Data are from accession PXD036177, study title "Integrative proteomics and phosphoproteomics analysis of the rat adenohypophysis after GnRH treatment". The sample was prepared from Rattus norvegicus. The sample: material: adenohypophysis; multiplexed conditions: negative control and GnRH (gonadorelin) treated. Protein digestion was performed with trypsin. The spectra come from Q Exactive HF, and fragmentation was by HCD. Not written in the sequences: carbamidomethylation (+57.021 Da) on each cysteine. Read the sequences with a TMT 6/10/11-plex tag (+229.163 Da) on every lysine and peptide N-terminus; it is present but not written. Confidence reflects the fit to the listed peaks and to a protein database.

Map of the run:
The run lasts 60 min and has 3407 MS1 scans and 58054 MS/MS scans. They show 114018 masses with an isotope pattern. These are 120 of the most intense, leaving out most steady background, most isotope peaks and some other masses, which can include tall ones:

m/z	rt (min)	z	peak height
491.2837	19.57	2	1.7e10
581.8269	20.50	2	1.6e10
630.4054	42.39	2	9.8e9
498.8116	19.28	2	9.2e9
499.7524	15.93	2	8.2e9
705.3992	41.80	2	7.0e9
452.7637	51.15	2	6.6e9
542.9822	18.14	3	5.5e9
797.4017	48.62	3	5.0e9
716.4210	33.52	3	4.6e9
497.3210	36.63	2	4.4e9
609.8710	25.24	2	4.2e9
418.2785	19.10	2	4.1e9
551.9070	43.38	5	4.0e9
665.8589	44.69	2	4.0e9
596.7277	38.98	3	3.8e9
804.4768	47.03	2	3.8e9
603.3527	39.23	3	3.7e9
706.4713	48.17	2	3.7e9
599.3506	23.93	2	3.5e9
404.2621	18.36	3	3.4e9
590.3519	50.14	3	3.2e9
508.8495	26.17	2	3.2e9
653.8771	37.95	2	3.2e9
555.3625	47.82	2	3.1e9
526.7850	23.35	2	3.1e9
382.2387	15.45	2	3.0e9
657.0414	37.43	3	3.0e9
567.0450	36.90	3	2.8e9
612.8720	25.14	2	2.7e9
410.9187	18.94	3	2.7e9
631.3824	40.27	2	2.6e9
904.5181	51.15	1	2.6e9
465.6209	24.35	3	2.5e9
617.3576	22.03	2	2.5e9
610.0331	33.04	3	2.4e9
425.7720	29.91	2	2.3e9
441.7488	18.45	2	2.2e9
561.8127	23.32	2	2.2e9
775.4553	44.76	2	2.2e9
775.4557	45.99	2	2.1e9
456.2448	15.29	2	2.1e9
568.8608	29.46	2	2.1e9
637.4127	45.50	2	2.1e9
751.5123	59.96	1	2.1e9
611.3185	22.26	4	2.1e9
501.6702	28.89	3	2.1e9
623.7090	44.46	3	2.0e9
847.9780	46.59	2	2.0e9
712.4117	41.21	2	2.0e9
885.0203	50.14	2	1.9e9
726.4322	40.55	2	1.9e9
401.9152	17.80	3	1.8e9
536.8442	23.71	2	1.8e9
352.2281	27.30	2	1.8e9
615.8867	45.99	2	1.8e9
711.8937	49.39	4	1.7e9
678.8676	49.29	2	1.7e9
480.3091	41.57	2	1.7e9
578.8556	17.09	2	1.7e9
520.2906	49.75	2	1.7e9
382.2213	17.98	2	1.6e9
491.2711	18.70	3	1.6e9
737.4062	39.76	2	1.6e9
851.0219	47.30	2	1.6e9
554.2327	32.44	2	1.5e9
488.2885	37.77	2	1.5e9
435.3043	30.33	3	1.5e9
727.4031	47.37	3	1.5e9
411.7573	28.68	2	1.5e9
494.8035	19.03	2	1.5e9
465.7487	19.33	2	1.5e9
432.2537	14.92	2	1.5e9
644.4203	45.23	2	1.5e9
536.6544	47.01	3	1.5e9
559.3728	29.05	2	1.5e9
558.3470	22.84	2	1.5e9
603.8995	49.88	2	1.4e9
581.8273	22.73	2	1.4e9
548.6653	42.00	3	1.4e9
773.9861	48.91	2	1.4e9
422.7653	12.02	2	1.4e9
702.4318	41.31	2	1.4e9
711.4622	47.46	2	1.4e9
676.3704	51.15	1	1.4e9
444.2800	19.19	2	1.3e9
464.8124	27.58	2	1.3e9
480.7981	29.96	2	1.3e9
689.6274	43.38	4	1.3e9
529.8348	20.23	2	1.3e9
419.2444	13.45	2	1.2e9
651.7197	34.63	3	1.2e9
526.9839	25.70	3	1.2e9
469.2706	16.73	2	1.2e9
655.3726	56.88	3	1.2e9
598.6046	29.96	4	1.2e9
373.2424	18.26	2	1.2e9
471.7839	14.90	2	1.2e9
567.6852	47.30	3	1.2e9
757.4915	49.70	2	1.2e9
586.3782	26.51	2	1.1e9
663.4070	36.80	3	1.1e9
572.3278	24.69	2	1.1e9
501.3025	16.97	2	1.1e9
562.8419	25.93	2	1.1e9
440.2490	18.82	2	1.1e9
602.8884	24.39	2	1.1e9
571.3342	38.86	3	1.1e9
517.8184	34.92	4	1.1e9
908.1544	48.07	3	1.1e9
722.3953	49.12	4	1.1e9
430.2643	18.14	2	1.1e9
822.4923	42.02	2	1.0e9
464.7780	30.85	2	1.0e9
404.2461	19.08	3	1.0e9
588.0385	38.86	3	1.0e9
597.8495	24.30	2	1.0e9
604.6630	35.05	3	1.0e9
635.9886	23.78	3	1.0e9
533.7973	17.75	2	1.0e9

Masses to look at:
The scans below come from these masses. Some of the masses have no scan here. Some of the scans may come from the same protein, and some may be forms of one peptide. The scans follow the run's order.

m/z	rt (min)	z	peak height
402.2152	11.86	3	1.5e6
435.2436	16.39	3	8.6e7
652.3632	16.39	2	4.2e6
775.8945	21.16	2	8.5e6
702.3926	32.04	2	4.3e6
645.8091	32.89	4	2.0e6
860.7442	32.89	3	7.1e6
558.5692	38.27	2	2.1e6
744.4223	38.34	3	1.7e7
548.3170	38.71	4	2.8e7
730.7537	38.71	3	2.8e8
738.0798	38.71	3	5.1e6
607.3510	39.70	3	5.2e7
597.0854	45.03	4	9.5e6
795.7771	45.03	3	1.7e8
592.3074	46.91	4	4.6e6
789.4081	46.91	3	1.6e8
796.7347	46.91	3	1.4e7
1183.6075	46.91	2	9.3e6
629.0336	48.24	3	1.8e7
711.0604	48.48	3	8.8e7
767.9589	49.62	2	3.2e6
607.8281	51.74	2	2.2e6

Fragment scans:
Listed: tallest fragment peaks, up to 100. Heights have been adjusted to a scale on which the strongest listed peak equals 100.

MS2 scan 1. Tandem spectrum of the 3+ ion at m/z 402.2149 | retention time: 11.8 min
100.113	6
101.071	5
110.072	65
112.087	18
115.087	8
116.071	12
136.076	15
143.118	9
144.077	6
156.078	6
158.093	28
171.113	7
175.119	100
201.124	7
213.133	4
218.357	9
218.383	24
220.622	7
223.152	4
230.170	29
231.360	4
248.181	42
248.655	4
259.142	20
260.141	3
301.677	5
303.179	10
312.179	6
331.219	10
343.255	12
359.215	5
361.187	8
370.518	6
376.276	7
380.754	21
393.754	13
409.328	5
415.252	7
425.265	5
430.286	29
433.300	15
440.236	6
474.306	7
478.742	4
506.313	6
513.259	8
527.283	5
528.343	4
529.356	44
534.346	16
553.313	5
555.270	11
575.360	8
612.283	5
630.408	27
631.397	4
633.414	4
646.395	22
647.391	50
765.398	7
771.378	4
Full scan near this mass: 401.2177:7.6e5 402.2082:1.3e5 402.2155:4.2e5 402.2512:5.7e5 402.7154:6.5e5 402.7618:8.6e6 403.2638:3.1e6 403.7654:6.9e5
Peaks accounted for:
y1 175.119
y2 303.179
y3 440.236
y3++ 220.622
y4 555.270
y5 612.283
b1 343.255
b2 506.313
b5 765.398
y1-NH3 158.093
imm(Q) 101.071
imm(H) 110.072
imm(R-NH3) 112.087
imm(Y) 136.076
intact tag 230.170
Candidate sequences:
#1 LYSGDHQR - 99%
Protein: Pleckstrin homology domain containing A7 (Plekha7, A0A8I6A1V7)

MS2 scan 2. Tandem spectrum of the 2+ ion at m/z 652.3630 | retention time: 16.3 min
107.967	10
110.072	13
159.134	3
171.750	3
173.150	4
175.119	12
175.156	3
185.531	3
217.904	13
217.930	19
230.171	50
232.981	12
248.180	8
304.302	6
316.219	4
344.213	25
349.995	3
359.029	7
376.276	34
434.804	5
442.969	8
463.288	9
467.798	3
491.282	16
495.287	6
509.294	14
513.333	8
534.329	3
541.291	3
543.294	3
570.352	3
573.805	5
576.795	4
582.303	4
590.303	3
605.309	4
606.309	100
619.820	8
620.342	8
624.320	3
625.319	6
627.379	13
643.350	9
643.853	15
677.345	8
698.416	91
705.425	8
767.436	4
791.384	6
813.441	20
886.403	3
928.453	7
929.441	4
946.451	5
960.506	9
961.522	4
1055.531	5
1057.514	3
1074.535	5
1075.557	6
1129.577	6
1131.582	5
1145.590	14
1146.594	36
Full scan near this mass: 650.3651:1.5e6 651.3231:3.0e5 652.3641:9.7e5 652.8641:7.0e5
Peaks accounted for:
y1 376.276
y2 513.333
y3 570.352
y4 627.379
y5 698.416
y6 813.441
y7 960.506
b1 344.213
b2 491.282
b3 606.309
b4 677.345
b6 791.384
b7 928.453
a1 316.219
a2 463.288
parent-H2O++ 643.350
parent-NH3++ 643.853
imm(H) 110.072
intact tag 230.171
Candidate sequences:
#1 NFN(deam)AGGHK - 99%
Protein: Non-selective voltage-gated ion channel VDAC3 (Vdac3, Q9R1Z0)

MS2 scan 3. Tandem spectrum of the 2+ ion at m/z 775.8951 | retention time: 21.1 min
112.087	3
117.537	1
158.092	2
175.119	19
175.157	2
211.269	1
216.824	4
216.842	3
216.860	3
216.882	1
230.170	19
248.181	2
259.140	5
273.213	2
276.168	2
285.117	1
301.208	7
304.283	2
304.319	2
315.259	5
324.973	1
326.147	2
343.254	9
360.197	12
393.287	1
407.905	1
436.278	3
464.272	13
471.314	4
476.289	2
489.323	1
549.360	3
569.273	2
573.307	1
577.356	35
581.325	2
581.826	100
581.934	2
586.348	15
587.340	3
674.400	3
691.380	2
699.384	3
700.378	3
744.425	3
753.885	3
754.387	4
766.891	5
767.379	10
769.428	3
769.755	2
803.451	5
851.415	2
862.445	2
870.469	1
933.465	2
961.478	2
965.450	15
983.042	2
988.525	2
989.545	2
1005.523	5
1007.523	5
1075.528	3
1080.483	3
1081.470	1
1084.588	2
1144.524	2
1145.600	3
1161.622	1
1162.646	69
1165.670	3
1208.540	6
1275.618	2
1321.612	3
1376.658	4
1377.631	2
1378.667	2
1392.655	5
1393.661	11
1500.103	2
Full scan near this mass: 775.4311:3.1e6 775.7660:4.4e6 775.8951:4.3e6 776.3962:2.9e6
Peaks accounted for:
y1 175.119
y2 276.168
y4 476.289
y6 691.380
y7 851.415
y8 965.450
y9 1080.483
y10 1208.540
b1 343.254
b2 471.314
b3 586.348
b4 700.378
b6 961.478
b7 1075.528
b9 1275.618
b10 1376.658
y1-NH3 158.092
y2-NH3 259.140
y5-NH3 573.307
b8-H2O 1144.524
a1 315.259
a6 933.465
parent-H2O++ 766.891
parent-NH3++ 767.379
imm(R-NH3) 112.087
intact tag 230.170
Candidate sequences:
#1 LQDNCTNSITR - 99%
Protein: Transmembrane protein 120A (Tmem120a, Q5HZE2)

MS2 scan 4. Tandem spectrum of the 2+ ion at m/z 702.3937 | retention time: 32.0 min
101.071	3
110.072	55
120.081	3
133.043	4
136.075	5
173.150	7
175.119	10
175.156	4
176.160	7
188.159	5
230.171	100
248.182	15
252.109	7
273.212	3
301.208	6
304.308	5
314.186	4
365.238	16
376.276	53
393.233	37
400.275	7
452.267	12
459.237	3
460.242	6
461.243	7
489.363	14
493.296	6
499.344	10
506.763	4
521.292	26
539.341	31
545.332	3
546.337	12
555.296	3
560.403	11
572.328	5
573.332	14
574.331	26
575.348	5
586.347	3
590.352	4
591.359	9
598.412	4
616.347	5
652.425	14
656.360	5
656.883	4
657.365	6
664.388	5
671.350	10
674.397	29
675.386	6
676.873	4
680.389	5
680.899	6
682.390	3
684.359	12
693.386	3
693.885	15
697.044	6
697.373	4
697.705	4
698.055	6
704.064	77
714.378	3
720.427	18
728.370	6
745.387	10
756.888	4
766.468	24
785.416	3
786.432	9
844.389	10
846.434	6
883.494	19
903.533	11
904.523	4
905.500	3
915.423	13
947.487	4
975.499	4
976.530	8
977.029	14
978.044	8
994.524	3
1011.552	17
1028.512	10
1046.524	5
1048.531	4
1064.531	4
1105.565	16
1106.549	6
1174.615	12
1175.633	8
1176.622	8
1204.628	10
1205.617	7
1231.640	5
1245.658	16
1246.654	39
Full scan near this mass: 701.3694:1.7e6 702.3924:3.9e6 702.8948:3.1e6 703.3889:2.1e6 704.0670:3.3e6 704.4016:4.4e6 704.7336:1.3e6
Peaks accounted for:
y1 376.276
y2 489.363
y3 560.403
y4 720.427
y5 883.494
y6 1011.552
b1 393.233
b2 521.292
b3 684.359
b4 844.389
b5 915.423
b6 1028.512
y6-NH3 994.524
a1 365.238
a2 493.296
a3 656.360
parent-H2O++ 693.386
parent-NH3++ 693.885
imm(Q) 101.071
imm(C(cam)) 133.043
imm(Y) 136.075
intact tag 230.171
Candidate sequences:
#1 YQYCALK - 99%
Protein: FRY microtubule binding protein (Fry, A0A096MKB4)

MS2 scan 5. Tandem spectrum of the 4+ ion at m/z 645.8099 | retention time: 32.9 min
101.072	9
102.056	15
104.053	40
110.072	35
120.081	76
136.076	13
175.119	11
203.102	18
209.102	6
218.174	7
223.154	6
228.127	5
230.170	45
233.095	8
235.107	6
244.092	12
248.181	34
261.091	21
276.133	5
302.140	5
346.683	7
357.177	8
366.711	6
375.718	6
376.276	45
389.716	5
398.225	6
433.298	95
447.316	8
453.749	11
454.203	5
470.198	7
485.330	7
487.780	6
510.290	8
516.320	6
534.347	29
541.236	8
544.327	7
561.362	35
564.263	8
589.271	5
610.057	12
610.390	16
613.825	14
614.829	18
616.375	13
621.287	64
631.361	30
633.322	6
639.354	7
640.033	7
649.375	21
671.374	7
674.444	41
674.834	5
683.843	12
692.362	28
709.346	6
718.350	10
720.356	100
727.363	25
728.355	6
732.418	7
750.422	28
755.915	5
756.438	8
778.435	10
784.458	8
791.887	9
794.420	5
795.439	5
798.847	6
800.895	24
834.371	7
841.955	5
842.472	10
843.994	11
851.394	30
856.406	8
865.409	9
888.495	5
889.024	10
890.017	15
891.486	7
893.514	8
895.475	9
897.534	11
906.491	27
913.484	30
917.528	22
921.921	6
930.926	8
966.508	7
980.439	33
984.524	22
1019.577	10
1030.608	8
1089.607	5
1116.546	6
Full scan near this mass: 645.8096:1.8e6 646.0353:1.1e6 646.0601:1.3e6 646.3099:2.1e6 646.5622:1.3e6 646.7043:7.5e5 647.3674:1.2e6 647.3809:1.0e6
Peaks accounted for:
y1 376.276
y2 433.298
y3 534.347
y4 649.375
y5 750.422
y5++ 375.718
y6 913.484
y7 984.524
y10++ 633.322
y11++ 683.843
y12++ 727.363
y13++ 800.895
y14++ 865.409
y15++ 930.926
b3 564.263
b4 621.287
b5 720.356
b6 851.394
b7 980.439
b13++ 798.847
b14++ 834.371
y4-H2O 631.361
y5-H2O 732.418
y5-H2O++ 366.711
y6-H2O 895.475
y7-H2O 966.508
y11-H2O++ 674.834
y12-H2O++ 718.350
y13-H2O++ 791.887
y14-H2O++ 856.406
y15-H2O++ 921.921
a5 692.362
internal HA 209.102
internal ME-CO 233.095
internal FS 235.107
internal ME 261.091
imm(E) 102.056
imm(M) 104.053
imm(H) 110.072
imm(F) 120.081
imm(Y) 136.076
intact tag 230.170
Candidate sequences:
#1 SCSGVMEFSTSGHAYTDTGK - 99%
Protein: a variant or close relative of Non-selective voltage-gated ion channel VDAC3 (Vdac3, Q9R1Z0)

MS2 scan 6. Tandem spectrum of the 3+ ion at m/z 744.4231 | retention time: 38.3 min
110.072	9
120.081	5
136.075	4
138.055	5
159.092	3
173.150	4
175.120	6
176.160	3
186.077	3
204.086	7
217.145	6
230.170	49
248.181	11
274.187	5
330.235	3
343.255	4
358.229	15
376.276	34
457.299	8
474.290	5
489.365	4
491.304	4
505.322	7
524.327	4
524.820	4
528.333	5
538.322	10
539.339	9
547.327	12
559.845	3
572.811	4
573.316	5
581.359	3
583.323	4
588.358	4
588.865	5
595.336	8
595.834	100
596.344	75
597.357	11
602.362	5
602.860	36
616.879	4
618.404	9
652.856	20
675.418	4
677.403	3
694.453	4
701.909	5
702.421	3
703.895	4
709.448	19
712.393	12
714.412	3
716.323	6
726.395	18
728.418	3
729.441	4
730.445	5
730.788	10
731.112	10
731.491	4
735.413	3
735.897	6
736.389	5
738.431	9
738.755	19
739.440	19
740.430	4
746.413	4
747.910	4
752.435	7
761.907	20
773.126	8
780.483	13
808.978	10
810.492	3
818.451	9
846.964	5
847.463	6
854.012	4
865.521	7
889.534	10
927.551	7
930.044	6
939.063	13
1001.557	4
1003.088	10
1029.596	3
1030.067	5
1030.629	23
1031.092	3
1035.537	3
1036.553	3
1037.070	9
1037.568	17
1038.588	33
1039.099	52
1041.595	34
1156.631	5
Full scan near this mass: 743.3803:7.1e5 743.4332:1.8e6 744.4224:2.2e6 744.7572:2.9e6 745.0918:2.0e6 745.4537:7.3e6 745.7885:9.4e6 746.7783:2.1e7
Peaks accounted for:
y1 376.276
y2 539.339
y4 709.448
y5 780.483
y6 927.551
y7 1041.595
y8 1156.631
b4++ 474.290
b5++ 538.322
b6++ 595.834
b7++ 652.856
b8++ 726.395
b9++ 761.907
b10++ 818.451
b11++ 846.964
imm(F) 120.081
imm(Y) 136.075
intact tag 230.170
b11++ 13C 847.463
Candidate sequences:
#1 SKLCQN(deam)NFALGYK - 98%
Protein: Non-selective voltage-gated ion channel VDAC3 (Vdac3, Q9R1Z0)

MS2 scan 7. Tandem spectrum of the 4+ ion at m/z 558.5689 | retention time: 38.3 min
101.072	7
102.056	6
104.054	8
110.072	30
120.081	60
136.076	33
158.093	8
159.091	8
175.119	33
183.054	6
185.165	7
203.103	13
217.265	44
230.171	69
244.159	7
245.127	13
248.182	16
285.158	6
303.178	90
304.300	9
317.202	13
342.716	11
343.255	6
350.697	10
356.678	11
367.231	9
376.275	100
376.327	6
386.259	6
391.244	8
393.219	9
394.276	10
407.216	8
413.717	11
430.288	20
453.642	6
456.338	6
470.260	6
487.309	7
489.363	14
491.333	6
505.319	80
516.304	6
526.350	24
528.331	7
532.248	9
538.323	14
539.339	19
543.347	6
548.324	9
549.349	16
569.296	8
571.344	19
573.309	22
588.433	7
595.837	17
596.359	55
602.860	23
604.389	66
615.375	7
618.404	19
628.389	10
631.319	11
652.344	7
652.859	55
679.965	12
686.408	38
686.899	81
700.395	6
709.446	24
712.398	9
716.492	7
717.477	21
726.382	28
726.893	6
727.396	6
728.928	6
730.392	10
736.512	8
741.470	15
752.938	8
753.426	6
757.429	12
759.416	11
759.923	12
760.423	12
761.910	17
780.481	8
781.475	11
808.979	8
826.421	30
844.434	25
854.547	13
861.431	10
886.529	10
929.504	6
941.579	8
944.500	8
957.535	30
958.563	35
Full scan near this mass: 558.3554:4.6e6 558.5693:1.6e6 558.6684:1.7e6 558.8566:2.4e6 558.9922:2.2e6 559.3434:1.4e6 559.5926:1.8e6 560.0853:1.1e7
Same neutral mass as scan 6, in a different charge state and at about the same time. Shared peaks include that scan's b6++, b7++, b8++, b9++, y1, y2, y4 and y5.
Peaks accounted for:
y1 376.275
y2 539.339
y3 596.359
y4 709.446
y5 780.481
b1 317.202
b3++ 394.276
b5++ 538.323
b6++ 595.837
b7++ 652.859
b8++ 726.382
b9++ 761.910
imm(Q) 101.072
imm(F) 120.081
imm(Y) 136.076
intact tag 230.171
Candidate sequences:
#1 SKLCQN(deam)NFALGYK - 85%
#2 SKLCQNN(deam)FALGYK - 10%
The doubt is over which residue is modified.
Protein: Non-selective voltage-gated ion channel VDAC3 (Vdac3, Q9R1Z0)

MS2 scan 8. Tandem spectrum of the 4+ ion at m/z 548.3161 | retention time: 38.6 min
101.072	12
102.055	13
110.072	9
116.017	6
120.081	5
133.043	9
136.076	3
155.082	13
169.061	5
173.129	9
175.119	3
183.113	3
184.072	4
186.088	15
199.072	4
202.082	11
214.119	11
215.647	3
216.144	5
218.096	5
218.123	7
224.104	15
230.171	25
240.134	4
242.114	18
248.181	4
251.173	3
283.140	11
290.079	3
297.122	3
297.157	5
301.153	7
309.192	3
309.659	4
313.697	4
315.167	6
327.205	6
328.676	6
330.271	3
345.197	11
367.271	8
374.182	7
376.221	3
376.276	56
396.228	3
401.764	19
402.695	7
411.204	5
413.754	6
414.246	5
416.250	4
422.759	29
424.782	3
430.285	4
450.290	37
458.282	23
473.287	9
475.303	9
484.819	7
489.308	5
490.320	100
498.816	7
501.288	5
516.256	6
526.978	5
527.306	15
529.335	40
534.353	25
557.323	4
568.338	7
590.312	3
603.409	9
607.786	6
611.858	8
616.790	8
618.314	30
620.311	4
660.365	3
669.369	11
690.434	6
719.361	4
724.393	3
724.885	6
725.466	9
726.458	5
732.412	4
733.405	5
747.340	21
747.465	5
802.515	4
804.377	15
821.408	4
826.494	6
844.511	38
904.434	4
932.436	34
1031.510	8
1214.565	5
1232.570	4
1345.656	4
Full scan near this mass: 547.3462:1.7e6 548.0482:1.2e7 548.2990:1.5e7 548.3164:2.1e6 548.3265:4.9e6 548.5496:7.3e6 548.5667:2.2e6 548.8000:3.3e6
Peaks accounted for:
y1 376.276
y2++ 367.271
y3++ 424.782
y4++ 489.308
y6++ 568.338
y7++ 611.858
y8++ 669.369
y9++ 733.405
b1 416.250
b2 529.335
b4 725.466
y8-H2O++ 660.365
y9-H2O++ 724.393
y9-NH3++ 724.885
imm(Q) 101.072
imm(E) 102.055
intact tag 230.171
Candidate sequences:
#1 WLPVQDSGTEDKK - 99%
Protein: Signal peptidase complex subunit 1 (Spcs1, D3ZFK5)
Probable co-eluting peptide: DICEGQVNSLPGSINK (4+), giving b2 458.282, y2 490.320, y3 603.409, b3 618.314, y4 690.434, b5 804.377, y6 844.511, b6 932.436, b7 1031.510

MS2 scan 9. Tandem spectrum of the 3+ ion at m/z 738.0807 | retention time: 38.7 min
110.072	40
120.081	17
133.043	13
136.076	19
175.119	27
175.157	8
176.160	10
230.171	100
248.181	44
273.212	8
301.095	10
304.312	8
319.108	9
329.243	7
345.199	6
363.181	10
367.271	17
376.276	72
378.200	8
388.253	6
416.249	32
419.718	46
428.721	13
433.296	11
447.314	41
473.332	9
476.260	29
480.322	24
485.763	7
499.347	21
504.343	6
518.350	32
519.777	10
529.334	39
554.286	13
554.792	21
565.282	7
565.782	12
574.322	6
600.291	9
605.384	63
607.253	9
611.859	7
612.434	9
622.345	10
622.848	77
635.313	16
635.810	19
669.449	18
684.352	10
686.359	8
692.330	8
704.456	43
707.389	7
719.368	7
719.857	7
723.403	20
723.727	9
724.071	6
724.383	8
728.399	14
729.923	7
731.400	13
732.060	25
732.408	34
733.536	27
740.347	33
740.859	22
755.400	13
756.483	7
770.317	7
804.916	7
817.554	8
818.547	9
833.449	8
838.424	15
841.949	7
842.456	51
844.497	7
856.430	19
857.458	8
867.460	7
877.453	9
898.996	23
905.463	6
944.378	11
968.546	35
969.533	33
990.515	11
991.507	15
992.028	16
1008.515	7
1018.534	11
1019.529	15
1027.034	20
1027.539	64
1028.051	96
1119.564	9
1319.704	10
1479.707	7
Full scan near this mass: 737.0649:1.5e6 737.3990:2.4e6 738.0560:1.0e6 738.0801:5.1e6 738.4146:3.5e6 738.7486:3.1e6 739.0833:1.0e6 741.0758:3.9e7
Peaks accounted for:
y1 376.276
y2 733.536
y2++ 367.271
y7++ 622.848
y11++ 842.456
y12++ 898.996
b1 416.249
b2 529.334
b6 968.546
b11 1479.707
y11-H2O++ 833.449
a1 388.253
parent-NH3+++ 732.408
intact tag 230.171
Candidate sequences:
#1 WLPVQDSGTEDKK + a sodium ion in place of a proton (+21.982 Da) (site open) - 35%
Protein: Signal peptidase complex subunit 1 (Spcs1, D3ZFK5), if the peptide is right

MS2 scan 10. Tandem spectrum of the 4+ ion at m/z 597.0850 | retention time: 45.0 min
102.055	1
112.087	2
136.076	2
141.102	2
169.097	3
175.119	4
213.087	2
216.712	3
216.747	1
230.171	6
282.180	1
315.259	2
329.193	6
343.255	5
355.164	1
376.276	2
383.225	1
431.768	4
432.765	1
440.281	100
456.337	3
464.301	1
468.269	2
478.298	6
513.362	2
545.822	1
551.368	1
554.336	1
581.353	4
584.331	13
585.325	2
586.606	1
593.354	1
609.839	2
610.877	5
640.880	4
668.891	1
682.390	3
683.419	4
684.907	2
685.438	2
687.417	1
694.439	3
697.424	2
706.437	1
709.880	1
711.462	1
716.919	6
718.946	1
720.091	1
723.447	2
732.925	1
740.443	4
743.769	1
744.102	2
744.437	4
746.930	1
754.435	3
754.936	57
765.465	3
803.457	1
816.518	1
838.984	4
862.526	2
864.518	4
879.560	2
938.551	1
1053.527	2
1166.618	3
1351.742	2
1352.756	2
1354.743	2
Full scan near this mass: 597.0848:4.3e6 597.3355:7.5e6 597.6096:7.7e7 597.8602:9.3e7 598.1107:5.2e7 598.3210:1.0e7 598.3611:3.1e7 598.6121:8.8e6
Peaks accounted for:
y1 175.119
y6 683.419
y7 740.443
y11++ 584.331
b5++ 383.225
b6 864.518
b6++ 432.765
b10++ 609.839
b12++ 709.880
imm(E) 102.055
imm(R-NH3) 112.087
intact tag 230.171
Candidate sequences:
#1 GIHVEVPGAEAENLGPLQVAR - 90%
Protein: Electron transfer flavoprotein subunit beta (Etfb, Q68FU3)

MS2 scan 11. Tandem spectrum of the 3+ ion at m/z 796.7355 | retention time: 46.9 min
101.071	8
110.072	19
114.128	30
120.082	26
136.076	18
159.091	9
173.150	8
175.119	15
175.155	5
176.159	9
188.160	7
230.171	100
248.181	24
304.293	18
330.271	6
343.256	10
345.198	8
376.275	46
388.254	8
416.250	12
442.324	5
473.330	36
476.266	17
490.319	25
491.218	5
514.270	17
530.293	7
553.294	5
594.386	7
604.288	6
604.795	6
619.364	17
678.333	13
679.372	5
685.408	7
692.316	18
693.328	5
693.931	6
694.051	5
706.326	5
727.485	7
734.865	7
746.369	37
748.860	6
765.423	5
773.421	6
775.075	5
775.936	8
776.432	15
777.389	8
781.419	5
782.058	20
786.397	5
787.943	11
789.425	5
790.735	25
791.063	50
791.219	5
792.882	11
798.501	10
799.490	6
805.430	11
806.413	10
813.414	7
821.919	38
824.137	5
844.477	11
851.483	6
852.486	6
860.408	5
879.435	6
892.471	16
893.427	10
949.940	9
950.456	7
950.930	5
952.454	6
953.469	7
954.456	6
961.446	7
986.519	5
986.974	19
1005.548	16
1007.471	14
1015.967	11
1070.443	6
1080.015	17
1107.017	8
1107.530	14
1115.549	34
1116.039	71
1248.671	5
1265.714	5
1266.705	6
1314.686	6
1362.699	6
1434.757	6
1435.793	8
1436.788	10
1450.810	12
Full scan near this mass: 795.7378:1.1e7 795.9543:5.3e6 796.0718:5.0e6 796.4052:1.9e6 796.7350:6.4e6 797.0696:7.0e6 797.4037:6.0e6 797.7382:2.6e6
Peaks accounted for:
y1 376.275
y2 490.319
y3 619.364
y4 805.430
y5 892.471
y6 1005.548
y12++ 821.919
y13++ 879.435
y15++ 986.974
b1 416.250
b2 530.293
b4 746.369
b5 860.408
b6 961.446
y12-NH3++ 813.414
a1 388.254
parent-H2O+++ 790.735
parent-NH3+++ 791.063
imm(W) 159.091
intact tag 230.171
Candidate sequences:
#1 WNTDNTLGTEISWENK + a sodium ion in place of a proton (+21.982 Da) (site open) - 90%
Protein: Non-selective voltage-gated ion channel VDAC3 (Vdac3, Q9R1Z0)

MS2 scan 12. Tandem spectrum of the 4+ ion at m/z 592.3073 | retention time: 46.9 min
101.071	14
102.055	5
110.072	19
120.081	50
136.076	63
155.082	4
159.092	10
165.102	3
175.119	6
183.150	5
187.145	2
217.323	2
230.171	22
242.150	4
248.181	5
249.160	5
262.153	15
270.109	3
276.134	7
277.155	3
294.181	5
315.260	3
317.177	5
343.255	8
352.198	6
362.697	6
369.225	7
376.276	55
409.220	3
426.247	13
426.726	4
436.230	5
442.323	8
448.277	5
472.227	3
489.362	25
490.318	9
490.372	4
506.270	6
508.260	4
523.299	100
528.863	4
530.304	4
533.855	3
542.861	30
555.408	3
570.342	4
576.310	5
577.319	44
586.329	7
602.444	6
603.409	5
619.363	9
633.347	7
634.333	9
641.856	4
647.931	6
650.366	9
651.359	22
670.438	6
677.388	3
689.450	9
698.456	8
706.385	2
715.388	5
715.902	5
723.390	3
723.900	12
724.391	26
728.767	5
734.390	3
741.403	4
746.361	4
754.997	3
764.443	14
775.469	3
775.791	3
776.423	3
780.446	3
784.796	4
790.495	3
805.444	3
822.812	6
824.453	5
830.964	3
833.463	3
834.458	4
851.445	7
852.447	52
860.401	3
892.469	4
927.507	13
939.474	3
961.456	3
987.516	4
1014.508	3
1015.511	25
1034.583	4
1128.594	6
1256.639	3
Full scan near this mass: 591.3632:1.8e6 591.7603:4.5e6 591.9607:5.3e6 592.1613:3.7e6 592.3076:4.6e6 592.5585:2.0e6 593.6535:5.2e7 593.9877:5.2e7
Against scan 11, the neutral mass is about 21.98 Da lighter. Shared peaks include scan 11's b4, b5, b6, y1, y2, y3, y4 and y5.
Peaks accounted for:
y1 376.276
y2 490.318
y3 619.363
y4 805.444
y5 892.469
b4 746.361
b5 860.401
b6 961.456
imm(E) 102.055
imm(W) 159.092
intact tag 230.171
Candidate sequences:
#1 WNTDNTLGTEISWENK - 90%
Protein: Non-selective voltage-gated ion channel VDAC3 (Vdac3, Q9R1Z0)

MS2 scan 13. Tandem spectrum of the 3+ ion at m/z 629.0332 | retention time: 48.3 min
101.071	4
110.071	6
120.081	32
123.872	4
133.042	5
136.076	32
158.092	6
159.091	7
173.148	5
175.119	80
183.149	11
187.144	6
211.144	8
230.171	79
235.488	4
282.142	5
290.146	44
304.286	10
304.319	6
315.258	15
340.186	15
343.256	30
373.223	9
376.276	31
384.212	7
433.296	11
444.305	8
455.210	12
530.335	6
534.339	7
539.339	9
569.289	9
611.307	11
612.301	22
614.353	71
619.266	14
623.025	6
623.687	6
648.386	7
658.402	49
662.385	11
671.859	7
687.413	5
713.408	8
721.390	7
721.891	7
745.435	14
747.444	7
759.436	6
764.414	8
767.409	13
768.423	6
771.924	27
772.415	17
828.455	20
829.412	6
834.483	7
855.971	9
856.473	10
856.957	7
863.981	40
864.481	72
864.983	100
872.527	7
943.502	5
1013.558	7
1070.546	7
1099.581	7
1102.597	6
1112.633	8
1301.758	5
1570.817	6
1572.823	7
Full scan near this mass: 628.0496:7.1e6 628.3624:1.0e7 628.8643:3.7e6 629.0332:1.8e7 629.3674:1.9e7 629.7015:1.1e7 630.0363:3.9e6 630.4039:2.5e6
Peaks accounted for: no assignments
Candidate sequences: none found

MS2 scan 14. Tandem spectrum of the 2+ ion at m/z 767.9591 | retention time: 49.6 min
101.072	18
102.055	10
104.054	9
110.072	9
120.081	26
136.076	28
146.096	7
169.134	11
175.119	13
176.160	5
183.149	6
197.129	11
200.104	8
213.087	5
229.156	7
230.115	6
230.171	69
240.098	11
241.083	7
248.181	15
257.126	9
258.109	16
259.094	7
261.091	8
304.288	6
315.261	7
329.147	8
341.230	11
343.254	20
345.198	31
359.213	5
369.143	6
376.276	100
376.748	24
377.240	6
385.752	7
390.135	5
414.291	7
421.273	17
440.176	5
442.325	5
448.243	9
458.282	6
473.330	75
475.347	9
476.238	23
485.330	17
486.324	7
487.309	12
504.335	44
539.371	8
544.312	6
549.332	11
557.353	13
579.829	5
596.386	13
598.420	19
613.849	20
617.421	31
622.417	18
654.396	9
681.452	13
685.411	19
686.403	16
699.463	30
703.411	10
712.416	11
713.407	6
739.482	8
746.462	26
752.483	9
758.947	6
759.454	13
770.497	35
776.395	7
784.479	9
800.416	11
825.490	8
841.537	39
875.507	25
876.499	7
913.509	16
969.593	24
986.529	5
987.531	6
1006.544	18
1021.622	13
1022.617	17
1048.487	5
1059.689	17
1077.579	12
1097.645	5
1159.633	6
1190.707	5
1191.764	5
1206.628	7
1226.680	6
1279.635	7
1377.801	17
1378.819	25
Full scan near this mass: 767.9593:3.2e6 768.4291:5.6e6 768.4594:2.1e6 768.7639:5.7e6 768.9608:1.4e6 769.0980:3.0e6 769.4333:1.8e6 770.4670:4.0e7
Peaks accounted for:
y1 376.276
y2 475.347
y3 622.417
y7 1059.689
y8 1190.707
b1 345.198
b2 476.238
b5 800.416
b6 913.509
b8 1159.633
a2 448.243
parent-H2O++ 758.947
parent-NH3++ 759.454
imm(M) 104.054
imm(F) 120.081
intact tag 230.171
Candidate sequences:
#1 DMPLNIFVK - 99%
Protein: FRY microtubule binding protein (Fry, A0A096MKB4)
Probable co-eluting peptide: LAALTAAQQEAMEELQK (3+), giving b2 414.291, b3 485.330, y2 504.335, y3 617.421, b5 699.463, y4 746.462, b6 770.497, b7 841.537, y5 875.507, b8 969.593, y6 1006.544, y7 1077.579, y8 1206.628

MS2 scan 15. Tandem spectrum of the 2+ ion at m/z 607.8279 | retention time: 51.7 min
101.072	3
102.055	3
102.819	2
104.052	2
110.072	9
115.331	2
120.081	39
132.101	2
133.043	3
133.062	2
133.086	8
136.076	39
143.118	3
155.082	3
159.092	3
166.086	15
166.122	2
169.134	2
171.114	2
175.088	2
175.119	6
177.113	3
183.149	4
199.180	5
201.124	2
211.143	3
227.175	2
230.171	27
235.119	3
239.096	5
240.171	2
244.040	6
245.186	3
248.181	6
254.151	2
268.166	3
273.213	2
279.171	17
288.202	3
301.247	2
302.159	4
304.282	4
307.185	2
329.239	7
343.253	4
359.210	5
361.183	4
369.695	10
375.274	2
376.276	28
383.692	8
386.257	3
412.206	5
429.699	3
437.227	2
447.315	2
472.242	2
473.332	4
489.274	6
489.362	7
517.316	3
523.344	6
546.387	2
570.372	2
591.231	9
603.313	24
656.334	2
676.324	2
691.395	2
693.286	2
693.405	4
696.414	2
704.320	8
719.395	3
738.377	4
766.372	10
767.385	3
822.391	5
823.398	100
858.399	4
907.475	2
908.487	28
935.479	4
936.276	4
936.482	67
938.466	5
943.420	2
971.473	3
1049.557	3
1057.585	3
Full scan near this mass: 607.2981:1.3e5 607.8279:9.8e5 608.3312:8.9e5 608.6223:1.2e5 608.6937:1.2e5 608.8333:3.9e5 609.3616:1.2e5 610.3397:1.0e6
Peaks accounted for:
y1 166.086
y2 279.171
b1 329.239
b2 489.274
b3 603.313
b4 766.372
b5 823.398
b6 936.482
b7 1049.557
a1 301.247
a4 738.377
a6 908.487
internal GL-CO 143.118
internal GL 171.114
internal LI-CO 199.180
internal LI 227.175
imm(F) 120.081
imm(C(cam)) 133.043
imm(Y) 136.076
intact tag 230.171
Candidate sequences:
#1 VCNYGLIF - 99%
Protein: Non-selective voltage-gated ion channel VDAC3 (Vdac3, Q9R1Z0)

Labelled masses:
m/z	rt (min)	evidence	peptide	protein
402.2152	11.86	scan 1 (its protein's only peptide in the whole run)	LYSGDHQR	Plekha7 (rests on one peptide)
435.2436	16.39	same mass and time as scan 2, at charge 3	NFN(deam)AGGHK	Vdac3
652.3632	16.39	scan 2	NFN(deam)AGGHK	Vdac3
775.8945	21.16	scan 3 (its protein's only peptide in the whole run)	LQDNCTNSITR	Tmem120a (rests on one peptide)
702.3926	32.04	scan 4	YQYCALK	Fry
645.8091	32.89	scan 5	SCSGVMEFSTSGHAYTDTGK	a variant or close relative of Vdac3
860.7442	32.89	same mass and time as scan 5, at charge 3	SCSGVMEFSTSGHAYTDTGK	a variant or close relative of Vdac3
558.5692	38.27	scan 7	SKLCQN(deam)NFALGYK (site uncertain)	Vdac3
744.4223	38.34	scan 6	SKLCQN(deam)NFALGYK	Vdac3
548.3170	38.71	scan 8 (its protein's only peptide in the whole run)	WLPVQDSGTEDKK	Spcs1 (rests on one peptide)
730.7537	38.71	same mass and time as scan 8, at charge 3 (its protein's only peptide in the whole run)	WLPVQDSGTEDKK	Spcs1 (rests on one peptide)
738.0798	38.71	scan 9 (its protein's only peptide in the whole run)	WLPVQDSGTEDKK with a sodium ion in place of a proton (+21.982 Da) (unlocalised) (only a guess)	Spcs1, if the peptide is right (rests on one peptide)
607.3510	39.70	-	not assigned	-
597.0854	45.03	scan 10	GIHVEVPGAEAENLGPLQVAR	Etfb
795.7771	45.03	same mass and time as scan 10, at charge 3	GIHVEVPGAEAENLGPLQVAR	Etfb
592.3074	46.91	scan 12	WNTDNTLGTEISWENK	Vdac3
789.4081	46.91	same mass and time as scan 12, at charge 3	WNTDNTLGTEISWENK	Vdac3
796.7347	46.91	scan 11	WNTDNTLGTEISWENK and a sodium ion in place of a proton (+21.982 Da), position not fixed by the fragments	Vdac3
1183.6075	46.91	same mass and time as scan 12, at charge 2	WNTDNTLGTEISWENK	Vdac3
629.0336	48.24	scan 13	not assigned	-
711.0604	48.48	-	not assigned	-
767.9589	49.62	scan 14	DMPLNIFVK	Fry
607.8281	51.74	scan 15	VCNYGLIF	Vdac3

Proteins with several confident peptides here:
- Scans 2, 5, 6, 7, 11, 12 and 15: 5 peptides of Non-selective voltage-gated ion channel VDAC3 (Vdac3, Q9R1Z0) or of its close relatives.
- Scans 4 and 14: 2 peptides of FRY microtubule binding protein (Fry, A0A096MKB4). These scans cover residues 494-502 and 1198-1204 of its 3056 residues.